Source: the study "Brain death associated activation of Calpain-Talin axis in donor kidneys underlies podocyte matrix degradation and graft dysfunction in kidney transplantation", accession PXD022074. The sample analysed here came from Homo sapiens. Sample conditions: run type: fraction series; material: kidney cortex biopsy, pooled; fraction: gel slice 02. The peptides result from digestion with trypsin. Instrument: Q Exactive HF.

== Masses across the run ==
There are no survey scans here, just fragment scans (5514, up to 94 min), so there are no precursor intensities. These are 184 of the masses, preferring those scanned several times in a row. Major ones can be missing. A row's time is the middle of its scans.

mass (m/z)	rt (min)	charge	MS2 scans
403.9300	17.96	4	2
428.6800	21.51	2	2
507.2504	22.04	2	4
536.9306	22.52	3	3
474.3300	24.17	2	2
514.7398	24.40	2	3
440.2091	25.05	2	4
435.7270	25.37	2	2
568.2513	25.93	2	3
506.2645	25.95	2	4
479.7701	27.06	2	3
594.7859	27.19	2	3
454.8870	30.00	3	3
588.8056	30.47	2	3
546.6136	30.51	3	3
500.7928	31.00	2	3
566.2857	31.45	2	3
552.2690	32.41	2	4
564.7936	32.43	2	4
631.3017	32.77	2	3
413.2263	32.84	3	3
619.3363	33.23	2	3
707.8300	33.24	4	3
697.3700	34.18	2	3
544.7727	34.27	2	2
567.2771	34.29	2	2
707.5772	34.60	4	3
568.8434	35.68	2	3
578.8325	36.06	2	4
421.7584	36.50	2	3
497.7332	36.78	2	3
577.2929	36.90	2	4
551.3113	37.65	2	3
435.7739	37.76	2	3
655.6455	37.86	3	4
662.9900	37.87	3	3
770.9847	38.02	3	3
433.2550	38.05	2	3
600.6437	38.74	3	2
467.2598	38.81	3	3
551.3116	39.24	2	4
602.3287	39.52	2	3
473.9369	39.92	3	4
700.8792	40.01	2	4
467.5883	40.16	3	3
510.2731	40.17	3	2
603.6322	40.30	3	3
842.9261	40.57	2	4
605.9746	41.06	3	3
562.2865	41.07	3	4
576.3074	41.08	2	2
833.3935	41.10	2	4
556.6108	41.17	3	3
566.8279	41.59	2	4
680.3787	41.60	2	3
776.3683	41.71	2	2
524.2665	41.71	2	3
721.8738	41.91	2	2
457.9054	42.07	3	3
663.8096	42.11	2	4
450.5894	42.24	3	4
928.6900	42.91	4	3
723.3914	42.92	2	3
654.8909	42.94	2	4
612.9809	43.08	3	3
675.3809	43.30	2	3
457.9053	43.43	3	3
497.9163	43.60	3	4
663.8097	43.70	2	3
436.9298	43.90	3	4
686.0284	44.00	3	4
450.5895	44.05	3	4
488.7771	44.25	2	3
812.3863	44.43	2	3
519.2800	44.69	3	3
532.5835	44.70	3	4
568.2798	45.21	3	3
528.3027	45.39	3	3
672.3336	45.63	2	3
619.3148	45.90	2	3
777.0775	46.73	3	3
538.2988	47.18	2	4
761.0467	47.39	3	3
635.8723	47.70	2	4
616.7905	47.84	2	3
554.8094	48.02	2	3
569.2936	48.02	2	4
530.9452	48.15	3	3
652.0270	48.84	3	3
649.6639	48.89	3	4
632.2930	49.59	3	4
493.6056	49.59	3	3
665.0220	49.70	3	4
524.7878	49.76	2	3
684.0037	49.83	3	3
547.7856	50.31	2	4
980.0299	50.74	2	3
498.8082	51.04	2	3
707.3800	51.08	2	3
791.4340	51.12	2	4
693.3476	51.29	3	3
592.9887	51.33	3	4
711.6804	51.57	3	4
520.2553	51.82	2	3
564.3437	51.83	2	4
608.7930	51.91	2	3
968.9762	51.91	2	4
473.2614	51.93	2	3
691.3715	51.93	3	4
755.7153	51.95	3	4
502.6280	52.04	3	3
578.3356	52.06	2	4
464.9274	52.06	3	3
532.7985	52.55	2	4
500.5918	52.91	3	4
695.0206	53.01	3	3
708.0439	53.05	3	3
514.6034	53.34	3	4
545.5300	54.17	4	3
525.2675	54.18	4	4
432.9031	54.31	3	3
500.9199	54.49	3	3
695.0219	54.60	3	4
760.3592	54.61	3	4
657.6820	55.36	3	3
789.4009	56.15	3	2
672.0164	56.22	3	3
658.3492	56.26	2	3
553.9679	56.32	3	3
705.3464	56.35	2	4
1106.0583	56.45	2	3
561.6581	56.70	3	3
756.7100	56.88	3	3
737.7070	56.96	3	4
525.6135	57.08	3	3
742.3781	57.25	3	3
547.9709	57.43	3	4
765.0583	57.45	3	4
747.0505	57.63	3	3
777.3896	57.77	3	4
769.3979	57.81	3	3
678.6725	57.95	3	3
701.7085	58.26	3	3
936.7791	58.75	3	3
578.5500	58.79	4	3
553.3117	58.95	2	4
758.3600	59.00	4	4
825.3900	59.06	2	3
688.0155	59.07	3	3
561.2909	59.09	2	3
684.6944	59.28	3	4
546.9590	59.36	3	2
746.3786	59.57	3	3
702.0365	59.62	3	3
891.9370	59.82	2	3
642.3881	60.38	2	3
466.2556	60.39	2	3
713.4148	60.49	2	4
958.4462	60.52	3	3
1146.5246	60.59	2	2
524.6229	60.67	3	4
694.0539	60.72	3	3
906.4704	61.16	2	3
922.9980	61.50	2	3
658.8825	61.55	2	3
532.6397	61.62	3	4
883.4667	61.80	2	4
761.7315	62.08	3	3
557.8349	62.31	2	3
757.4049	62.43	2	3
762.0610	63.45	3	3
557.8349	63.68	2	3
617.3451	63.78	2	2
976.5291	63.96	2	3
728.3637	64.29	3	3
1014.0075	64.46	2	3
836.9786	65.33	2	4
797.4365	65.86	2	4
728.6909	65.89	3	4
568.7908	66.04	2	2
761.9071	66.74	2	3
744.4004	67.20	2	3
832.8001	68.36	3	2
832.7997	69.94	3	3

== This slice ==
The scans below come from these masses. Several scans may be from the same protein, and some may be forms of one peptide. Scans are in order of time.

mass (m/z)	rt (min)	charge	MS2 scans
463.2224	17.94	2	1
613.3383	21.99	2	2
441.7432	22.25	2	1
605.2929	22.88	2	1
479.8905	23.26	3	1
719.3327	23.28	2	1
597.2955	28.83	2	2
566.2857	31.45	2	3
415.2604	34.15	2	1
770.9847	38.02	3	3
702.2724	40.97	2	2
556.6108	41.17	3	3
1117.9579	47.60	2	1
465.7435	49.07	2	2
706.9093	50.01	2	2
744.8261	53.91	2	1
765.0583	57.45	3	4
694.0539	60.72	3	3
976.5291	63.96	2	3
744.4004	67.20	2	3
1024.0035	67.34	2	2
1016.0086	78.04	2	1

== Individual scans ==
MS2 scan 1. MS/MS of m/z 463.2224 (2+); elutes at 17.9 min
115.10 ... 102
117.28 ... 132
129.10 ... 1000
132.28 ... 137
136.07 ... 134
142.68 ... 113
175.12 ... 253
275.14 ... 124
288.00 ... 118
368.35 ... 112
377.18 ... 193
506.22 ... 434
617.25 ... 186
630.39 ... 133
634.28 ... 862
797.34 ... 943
Match: KYQESDR (near certain, 99%)
Explained peaks: 175.12 is y1, 377.18 is y3, 506.22 is y4, 634.28 is y5, 797.34 is y6, 275.14 is b4^2, 617.25 is y5-17, 136.07 is immonium Y

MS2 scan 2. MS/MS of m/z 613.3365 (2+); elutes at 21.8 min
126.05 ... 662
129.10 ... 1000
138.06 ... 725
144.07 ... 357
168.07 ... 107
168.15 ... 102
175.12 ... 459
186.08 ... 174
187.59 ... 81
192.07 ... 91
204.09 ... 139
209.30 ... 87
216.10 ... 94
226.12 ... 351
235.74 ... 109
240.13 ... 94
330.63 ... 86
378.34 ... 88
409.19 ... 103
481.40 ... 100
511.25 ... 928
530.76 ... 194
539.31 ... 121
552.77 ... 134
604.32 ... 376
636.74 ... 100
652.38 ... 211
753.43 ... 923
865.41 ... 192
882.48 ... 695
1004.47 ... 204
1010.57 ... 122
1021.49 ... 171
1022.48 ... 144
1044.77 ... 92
Match: TNKETIINHR (near certain, 99%)
Explained peaks: 175.12 is y1, 539.31 is y4, 652.38 is y5, 753.43 is y6, 882.48 is y7, 1010.57 is y8, 216.10 is b2, 409.19 is y3-17

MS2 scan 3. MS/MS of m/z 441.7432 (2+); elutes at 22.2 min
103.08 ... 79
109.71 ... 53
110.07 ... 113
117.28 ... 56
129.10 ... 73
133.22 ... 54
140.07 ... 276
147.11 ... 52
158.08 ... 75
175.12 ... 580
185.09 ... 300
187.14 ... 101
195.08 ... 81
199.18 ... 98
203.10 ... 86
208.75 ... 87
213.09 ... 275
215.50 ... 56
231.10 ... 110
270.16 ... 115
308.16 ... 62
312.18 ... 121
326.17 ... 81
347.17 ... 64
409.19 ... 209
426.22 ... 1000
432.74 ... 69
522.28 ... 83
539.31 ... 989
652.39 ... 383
Compared with scan 2, the neutral mass is about 343.19 Da lighter. Recurring here: scan 2's y1, y4 and y5.
Match: ETIINHR (near certain, 99%)
Explained peaks: 175.12 is y1, 312.18 is y2, 426.22 is y3, 539.31 is y4, 270.16 is y4^2, 652.39 is y5, 231.10 is b2, 409.19 is y3-17, 522.28 is y4-17, 213.09 is b2-18, 326.17 is b3-18, 203.10 is a2, 432.74 is precursor-18^2, 110.07 is immonium H

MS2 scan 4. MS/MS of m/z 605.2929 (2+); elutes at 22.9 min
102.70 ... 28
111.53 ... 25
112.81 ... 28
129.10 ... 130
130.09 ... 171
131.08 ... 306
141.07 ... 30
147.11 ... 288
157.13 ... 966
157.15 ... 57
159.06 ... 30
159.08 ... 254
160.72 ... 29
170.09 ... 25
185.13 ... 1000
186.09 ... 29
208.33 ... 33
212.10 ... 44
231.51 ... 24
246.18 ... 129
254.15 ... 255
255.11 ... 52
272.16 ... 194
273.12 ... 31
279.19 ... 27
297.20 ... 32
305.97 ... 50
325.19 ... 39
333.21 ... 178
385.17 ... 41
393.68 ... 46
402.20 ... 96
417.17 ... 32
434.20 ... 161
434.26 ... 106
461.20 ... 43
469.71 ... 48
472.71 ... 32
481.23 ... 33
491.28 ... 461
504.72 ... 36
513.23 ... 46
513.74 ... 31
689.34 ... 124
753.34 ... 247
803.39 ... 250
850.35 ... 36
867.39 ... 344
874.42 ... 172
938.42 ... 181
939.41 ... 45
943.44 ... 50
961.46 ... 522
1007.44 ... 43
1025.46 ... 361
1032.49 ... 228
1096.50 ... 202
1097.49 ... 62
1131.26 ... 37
Match: IASANM(ox)DGTSVK (near certain, 99%)
Explained peaks: 147.11 is y1, 246.18 is y2, 333.21 is y3, 434.26 is y4, 491.28 is y5, 753.34 is y7, 867.39 is y8, 434.20 is y8^2, 938.42 is y9, 469.71 is y9^2, 1025.46 is y10, 513.23 is y10^2, 1096.50 is y11, 185.13 is b2, 272.16 is b3, 129.10 is y1-18, 130.09 is y1-17, 689.34 is y7-64, 803.39 is y8-64, 850.35 is y8-17, 402.20 is y8-64^2, 874.42 is y9-64, 461.20 is y9-17^2, 961.46 is y10-64, 1007.44 is y10-18, 504.72 is y10-17^2, 1032.49 is y11-64, 254.15 is b3-18, 325.19 is b4-18, 157.13 is a2, 131.08 is int. AS-28, 141.07 is int. AS-18, 159.08 is int. AS, 186.09 is int. AN, 255.11 is int. SAN-18, 273.12 is int. SAN

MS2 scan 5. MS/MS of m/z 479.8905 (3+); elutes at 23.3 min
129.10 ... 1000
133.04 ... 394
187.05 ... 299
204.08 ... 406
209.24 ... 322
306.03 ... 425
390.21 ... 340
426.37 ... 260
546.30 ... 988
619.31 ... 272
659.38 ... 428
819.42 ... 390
Match: C(cam)ASGDKC(cam)IGVTNR (very likely, 90%)
Explained peaks: 390.21 is y3, 546.30 is y5, 659.38 is y6, 819.42 is y7, 133.04 is a1, 204.08 is a2

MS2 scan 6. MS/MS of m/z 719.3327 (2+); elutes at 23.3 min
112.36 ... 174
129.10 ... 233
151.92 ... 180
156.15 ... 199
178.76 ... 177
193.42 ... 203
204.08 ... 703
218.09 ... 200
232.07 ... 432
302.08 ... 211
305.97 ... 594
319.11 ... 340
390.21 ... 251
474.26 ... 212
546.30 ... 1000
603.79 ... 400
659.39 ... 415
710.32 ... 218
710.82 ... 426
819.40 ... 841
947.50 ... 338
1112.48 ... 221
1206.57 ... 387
Same neutral mass as scan 5, at another charge and at about the same time. The peaks in common include that scan's y3, y5, y6 and y7.
Match: C(cam)ASGDKC(cam)IGVTNR (near certain, 99%)
Explained peaks: 390.21 is y3, 546.30 is y5, 659.39 is y6, 819.40 is y7, 947.50 is y8, 474.26 is y8^2, 1206.57 is y11, 603.79 is y11^2, 232.07 is b2, 319.11 is b3, 204.08 is a2, 710.32 is precursor-18^2, 710.82 is precursor-17^2

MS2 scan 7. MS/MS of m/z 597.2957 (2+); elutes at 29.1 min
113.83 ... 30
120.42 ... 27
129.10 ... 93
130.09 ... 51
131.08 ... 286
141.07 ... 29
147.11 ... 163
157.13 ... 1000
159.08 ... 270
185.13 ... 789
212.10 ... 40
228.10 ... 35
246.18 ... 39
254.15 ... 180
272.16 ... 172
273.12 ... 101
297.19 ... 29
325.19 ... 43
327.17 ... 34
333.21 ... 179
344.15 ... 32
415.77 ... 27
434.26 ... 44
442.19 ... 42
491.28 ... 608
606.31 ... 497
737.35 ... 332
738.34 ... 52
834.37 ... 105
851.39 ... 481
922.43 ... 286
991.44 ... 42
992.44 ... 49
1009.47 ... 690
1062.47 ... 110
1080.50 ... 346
Relative to scan 4, this peptide measures about 15.99 Da lighter. Recurring here: that scan's b2, b3, y1, y2, y3, y4 and y5. Shifted by that mass: scan 4's y7 to 737.35, y8 to 851.39, y9 to 922.43, y10 to 1009.47, y11 to 1080.50.
Match: IASANMDGTSVK (near certain, 99%)
Explained peaks: 147.11 is y1, 246.18 is y2, 333.21 is y3, 434.26 is y4, 491.28 is y5, 606.31 is y6, 737.35 is y7, 851.39 is y8, 922.43 is y9, 1009.47 is y10, 1080.50 is y11, 185.13 is b2, 272.16 is b3, 129.10 is y1-18, 130.09 is y1-17, 834.37 is y8-17, 992.44 is y10-17, 254.15 is b3-18, 325.19 is b4-18, 157.13 is a2, 131.08 is int. AS-28, 141.07 is int. AS-18, 159.08 is int. AS, 273.12 is int. SAN, 344.15 is int. ASAN

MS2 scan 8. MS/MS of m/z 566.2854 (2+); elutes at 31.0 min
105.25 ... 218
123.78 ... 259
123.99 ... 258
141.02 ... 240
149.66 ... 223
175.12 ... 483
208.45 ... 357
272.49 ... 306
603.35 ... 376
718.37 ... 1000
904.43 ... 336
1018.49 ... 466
Match: INGEN(deam)SEVIR (near certain, 98%)
Explained peaks: 175.12 is y1, 603.35 is y5, 718.37 is y6, 904.43 is y8

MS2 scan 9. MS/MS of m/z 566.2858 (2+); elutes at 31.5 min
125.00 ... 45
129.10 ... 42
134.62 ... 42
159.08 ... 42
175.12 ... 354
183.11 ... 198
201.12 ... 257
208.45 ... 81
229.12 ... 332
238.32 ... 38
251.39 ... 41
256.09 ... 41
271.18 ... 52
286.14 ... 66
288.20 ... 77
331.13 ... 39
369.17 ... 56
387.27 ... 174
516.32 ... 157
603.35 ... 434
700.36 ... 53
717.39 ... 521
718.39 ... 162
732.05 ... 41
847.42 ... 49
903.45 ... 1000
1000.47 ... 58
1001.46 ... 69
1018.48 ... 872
Match: IN(deam)GENSEVIR (near certain, 99%)
Explained peaks: 175.12 is y1, 288.20 is y2, 387.27 is y3, 516.32 is y4, 603.35 is y5, 717.39 is y6, 903.45 is y8, 1018.48 is y9, 229.12 is b2, 286.14 is b3, 271.18 is y2-17, 700.36 is y6-17, 1000.47 is y9-18, 1001.46 is y9-17, 201.12 is a2

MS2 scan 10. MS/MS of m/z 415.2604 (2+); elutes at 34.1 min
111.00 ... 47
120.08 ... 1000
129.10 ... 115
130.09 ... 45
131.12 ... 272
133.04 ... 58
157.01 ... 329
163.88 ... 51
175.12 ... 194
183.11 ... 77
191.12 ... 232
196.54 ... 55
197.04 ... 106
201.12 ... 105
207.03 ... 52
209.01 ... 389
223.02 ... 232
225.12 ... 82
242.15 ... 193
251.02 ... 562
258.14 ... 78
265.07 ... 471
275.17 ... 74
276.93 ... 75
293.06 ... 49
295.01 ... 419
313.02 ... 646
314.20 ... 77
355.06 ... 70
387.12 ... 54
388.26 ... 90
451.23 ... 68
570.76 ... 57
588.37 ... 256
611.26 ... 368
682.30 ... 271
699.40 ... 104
Match: no confident match

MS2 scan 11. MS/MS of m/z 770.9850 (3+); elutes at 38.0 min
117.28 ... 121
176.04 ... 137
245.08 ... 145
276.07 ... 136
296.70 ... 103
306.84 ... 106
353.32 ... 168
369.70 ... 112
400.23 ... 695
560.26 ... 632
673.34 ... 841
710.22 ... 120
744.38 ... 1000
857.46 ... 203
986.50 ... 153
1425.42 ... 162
Match: C(cam)DGQKDC(cam)SDGSDELALC(cam)PQR (very likely, 90%)
Explained peaks: 400.23 is y3, 560.26 is y4, 673.34 is y5, 744.38 is y6, 857.46 is y7, 986.50 is y8, 276.07 is b2, 245.08 is int. DE

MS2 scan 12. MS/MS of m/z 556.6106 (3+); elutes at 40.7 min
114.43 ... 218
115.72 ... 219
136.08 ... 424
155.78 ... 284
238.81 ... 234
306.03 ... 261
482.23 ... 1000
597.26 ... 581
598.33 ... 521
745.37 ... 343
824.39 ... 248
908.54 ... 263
Match: VNRIDM(ox)VNLDGSYR (very likely, 90%)
Explained peaks: 482.23 is y4, 597.26 is y5, 824.39 is y7, 598.33 is b5, 745.37 is b6, 136.08 is immonium Y

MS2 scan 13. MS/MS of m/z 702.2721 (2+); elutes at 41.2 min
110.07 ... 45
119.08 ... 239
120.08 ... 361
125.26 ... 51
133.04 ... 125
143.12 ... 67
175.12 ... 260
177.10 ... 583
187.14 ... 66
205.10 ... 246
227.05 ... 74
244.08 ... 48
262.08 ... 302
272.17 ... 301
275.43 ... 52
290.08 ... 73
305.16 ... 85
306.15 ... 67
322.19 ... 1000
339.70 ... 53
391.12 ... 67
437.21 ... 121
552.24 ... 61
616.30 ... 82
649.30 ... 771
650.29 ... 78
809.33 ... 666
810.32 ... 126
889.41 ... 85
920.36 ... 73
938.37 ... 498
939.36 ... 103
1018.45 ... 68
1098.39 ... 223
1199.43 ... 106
Match: GFTC(cam)EC(cam)PDDFR (near certain, 99%)
Explained peaks: 175.12 is y1, 322.19 is y2, 437.21 is y3, 552.24 is y4, 649.30 is y5, 809.33 is y6, 938.37 is y7, 1098.39 is y8, 1199.43 is y9, 205.10 is b2, 306.15 is b3, 305.16 is y2-17, 920.36 is y7-18, 177.10 is a2, 244.08 is int. TC(cam)-18, 262.08 is int. TC(cam), 290.08 is int. C(cam)E, 120.08 is immonium F, 133.04 is immonium C(cam)

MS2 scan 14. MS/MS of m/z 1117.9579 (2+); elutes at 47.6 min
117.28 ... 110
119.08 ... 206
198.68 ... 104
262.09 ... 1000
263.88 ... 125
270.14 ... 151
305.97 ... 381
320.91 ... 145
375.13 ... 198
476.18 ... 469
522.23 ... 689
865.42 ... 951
Match: TC(cam)VDIDEC(cam)TEM(ox)PFVC(cam)SQK (toss-up, 60%) / none of these (toss-up, 40%)
Explained peaks: 522.23 is y4, 865.42 is y7, 262.09 is b2, 476.18 is b4, 375.13 is int. C(cam)VD

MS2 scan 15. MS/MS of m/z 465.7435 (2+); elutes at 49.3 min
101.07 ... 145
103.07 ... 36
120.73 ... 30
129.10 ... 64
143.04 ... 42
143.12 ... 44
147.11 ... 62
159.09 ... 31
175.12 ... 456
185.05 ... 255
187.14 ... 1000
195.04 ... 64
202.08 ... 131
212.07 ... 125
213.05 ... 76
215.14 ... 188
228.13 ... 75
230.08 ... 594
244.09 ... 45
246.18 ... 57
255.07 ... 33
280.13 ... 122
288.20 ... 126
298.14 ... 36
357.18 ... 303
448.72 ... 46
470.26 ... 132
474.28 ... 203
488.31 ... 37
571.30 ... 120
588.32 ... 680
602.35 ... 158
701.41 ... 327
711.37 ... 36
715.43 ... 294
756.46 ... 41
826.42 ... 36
Match: DNINWLR (near certain, 99%)
Explained peaks: 175.12 is y1, 288.20 is y2, 474.28 is y3, 588.32 is y4, 701.41 is y5, 230.08 is b2, 571.30 is y4-17, 212.07 is b2-18, 213.05 is b2-17, 202.08 is a2, 228.13 is int. NI, 159.09 is immonium W

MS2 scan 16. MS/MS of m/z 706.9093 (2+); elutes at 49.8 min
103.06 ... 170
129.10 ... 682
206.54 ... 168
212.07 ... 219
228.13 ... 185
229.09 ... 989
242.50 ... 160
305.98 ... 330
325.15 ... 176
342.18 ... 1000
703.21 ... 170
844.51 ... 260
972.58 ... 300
Match: NNLVQEVDLKLK (very likely, 90%)
Explained peaks: 844.51 is y7, 972.58 is y8, 229.09 is b2, 342.18 is b3, 129.10 is y1-18, 212.07 is b2-17, 325.15 is b3-17, 228.13 is int. NL

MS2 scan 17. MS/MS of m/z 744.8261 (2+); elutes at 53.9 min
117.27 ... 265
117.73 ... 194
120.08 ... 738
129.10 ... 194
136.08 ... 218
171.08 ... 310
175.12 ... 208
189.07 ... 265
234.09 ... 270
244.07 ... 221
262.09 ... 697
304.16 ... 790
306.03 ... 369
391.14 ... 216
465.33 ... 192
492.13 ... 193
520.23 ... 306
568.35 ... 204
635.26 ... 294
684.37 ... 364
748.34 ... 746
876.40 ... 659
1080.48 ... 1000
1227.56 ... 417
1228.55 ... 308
Match: C(cam)TFGFQLDTDER (near certain, 99%)
Explained peaks: 175.12 is y1, 304.16 is y2, 520.23 is y4, 635.26 is y5, 748.34 is y6, 876.40 is y7, 1080.48 is y9, 1227.56 is y10, 262.09 is b2, 244.07 is b2-18, 391.14 is b3-18, 234.09 is a2, 120.08 is immonium F

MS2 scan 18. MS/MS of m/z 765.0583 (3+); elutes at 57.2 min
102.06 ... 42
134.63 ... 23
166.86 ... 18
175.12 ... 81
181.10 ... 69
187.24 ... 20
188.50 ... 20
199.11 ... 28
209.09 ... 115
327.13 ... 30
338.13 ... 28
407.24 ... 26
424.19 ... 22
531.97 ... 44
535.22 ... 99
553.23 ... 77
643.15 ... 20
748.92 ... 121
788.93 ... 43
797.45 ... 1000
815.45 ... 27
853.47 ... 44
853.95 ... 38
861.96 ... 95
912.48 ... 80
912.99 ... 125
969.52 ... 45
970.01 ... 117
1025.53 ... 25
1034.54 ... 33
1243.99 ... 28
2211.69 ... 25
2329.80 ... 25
Match: EPENTEPPTVIRDNINWLR (very likely, 90%)
Explained peaks: 175.12 is y1, 815.45 is y6, 748.92 is y12^2, 797.45 is y13^2, 861.96 is y14^2, 912.48 is y15^2, 969.52 is y16^2, 788.93 is y13-17^2, 853.47 is y14-17^2, 1025.53 is y17-17^2, 209.09 is b2-18, 338.13 is b3-18, 553.23 is b5-18, 102.06 is a1, 199.11 is a2

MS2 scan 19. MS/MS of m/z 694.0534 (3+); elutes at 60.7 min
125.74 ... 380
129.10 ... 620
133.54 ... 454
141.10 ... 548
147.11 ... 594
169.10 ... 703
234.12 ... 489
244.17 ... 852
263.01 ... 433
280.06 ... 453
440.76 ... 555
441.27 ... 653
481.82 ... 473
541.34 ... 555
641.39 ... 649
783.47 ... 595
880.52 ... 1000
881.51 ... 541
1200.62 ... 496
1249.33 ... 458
Match: KWLISTDLDQPAAIAVNPK (very likely, 90%)
Explained peaks: 147.11 is y1, 244.17 is y2, 641.39 is y6, 783.47 is y8, 880.52 is y9, 440.76 is y9^2, 541.34 is b4, 1200.62 is b10, 129.10 is y1-18, 141.10 is int. PA-28, 169.10 is int. PA

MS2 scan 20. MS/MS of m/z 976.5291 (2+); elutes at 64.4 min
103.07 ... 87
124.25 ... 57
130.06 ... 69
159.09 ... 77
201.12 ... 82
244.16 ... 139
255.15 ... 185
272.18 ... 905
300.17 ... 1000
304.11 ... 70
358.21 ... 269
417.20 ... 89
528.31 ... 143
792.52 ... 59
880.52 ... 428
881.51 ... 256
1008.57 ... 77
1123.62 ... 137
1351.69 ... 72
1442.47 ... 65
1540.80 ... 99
Match: WLISTDLDQPAAIAVNPK (very likely, 90%)
Explained peaks: 244.16 is y2, 358.21 is y3, 528.31 is y5, 880.52 is y9, 1123.62 is y11, 300.17 is b2, 272.18 is a2, 201.12 is int. IS, 304.11 is int. STD, 417.20 is int. ISTD, 159.09 is immonium W

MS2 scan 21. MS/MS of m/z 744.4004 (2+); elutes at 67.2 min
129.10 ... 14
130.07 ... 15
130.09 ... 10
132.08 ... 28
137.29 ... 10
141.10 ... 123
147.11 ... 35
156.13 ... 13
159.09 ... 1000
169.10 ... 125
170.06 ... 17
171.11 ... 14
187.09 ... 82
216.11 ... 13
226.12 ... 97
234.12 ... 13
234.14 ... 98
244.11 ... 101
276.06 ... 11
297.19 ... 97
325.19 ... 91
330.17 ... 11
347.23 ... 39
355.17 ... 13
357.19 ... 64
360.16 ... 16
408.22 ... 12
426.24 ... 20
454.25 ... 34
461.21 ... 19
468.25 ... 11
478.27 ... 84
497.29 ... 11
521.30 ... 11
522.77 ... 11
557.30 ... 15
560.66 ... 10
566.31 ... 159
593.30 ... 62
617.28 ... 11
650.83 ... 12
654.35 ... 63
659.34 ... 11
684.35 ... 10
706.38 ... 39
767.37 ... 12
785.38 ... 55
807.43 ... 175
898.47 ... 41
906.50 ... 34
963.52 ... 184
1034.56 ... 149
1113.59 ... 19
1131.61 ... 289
Match: LGWPAGVTLDMISK (near certain, 99%)
Explained peaks: 147.11 is y1, 234.14 is y2, 347.23 is y3, 478.27 is y4, 593.30 is y5, 706.38 is y6, 807.43 is y7, 906.50 is y8, 963.52 is y9, 1034.56 is y10, 1131.61 is y11, 566.31 is y11^2, 171.11 is b2, 357.19 is b3, 454.25 is b4, 129.10 is y1-18, 130.09 is y1-17, 1113.59 is y11-18, 557.30 is y11-18^2, 650.83 is y12-17^2, 141.10 is int. PA-28, 169.10 is int. PA, 216.11 is int. GW-28, 226.12 is int. PAG, 244.11 is int. GW, 325.19 is int. PAGV, 330.17 is int. TLD, 355.17 is int. WPA, 360.16 is int. LDM, 426.24 is int. PAGVT, 461.21 is int. TLDM, 159.09 is immonium W

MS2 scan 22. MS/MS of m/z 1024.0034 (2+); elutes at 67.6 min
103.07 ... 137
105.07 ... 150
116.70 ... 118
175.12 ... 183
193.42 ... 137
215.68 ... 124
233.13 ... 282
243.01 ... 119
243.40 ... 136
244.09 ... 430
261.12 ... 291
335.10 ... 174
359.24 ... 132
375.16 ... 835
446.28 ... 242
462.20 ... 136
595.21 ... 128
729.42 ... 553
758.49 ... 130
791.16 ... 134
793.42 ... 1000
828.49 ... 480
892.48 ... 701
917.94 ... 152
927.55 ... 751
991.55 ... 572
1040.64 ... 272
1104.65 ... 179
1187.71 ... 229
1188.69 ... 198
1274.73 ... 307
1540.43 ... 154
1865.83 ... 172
Match: SC(cam)SPYNSFIVVSM(ox)LSAIR (near certain, 99%)
Explained peaks: 175.12 is y1, 359.24 is y3, 446.28 is y4, 793.42 is y7, 892.48 is y8, 991.55 is y9, 1104.65 is y10, 335.10 is b3, 595.21 is b5, 729.42 is y7-64, 828.49 is y8-64, 927.55 is y9-64, 1040.64 is y10-64, 1187.71 is y11-64, 1274.73 is y12-64, 375.16 is int. PYN

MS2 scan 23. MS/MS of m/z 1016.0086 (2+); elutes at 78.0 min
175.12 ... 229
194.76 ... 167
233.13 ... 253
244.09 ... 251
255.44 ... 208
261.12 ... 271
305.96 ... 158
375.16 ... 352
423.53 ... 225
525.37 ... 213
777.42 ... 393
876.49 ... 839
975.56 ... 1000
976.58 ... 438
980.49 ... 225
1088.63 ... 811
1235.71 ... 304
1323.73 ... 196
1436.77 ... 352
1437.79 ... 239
Compared with scan 22, this peptide measures about 15.99 Da lighter. The peaks in common include that scan's y1. Shifted by that mass: that scan's y7 to 777.42, y8 to 876.49, y9 to 975.56, y10 to 1088.63.
Match: SC(cam)SPYNSFIVVSMLSAIR (very likely, 90%)
Explained peaks: 175.12 is y1, 777.42 is y7, 876.49 is y8, 975.56 is y9, 1088.63 is y10, 1235.71 is y11, 1436.77 is y13, 233.13 is int. PY-28, 261.12 is int. PY, 375.16 is int. PYN

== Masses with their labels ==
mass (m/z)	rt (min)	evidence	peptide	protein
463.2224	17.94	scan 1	KYQESDR	NAT8 (or a close relative)
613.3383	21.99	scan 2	TNKETIINHR	LRP2
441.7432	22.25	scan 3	ETIINHR	LRP2
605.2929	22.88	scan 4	IASANM(ox)DGTSVK	LRP2
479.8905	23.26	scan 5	C(cam)ASGDKC(cam)IGVTNR	LRP2
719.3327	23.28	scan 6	C(cam)ASGDKC(cam)IGVTNR	LRP2
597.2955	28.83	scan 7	IASANMDGTSVK	LRP2
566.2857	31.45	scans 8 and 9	IN(deam)GENSEVIR	LRP2
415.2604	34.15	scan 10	not assigned	-
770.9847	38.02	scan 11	C(cam)DGQKDC(cam)SDGSDELALC(cam)PQR	LRP2
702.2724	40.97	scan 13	GFTC(cam)EC(cam)PDDFR	LRP2
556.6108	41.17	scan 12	VNRIDM(ox)VNLDGSYR	LRP2
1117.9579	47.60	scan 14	TC(cam)VDIDEC(cam)TEM(ox)PFVC(cam)SQK (uncertain)	LRP2, if the peptide is right
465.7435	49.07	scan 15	DNINWLR	LRP2
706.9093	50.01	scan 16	NNLVQEVDLKLK	LRP2
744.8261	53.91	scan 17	C(cam)TFGFQLDTDER	LRP2
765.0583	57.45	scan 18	EPENTEPPTVIRDNINWLR	LRP2
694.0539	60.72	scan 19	KWLISTDLDQPAAIAVNPK	LRP2
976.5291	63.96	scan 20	WLISTDLDQPAAIAVNPK	LRP2
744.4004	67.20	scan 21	LGWPAGVTLDMISK	LRP2
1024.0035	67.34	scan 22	SC(cam)SPYNSFIVVSM(ox)LSAIR	LRP2
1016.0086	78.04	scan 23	SC(cam)SPYNSFIVVSMLSAIR	LRP2

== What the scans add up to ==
- Scans 2, 3, 4, 5, 6, 7, 8, 9, 11, 12, 13, 15, 16, 17, 18, 19, 20, 21, 22 and 23: 16 peptides of Low-density lipoprotein receptor-related protein 2 (LRP2, P98164). These scans cover residues 488-501, 556-569, 691-702, 1194-1206, 1900-1911, 2057-2074, 2263-2272, 2306-2324, 3259-3268, 3488-3498, 3532-3551, 4128-4139 and 4177-4195 of its 4655 residues. Scan 14 may belong here too.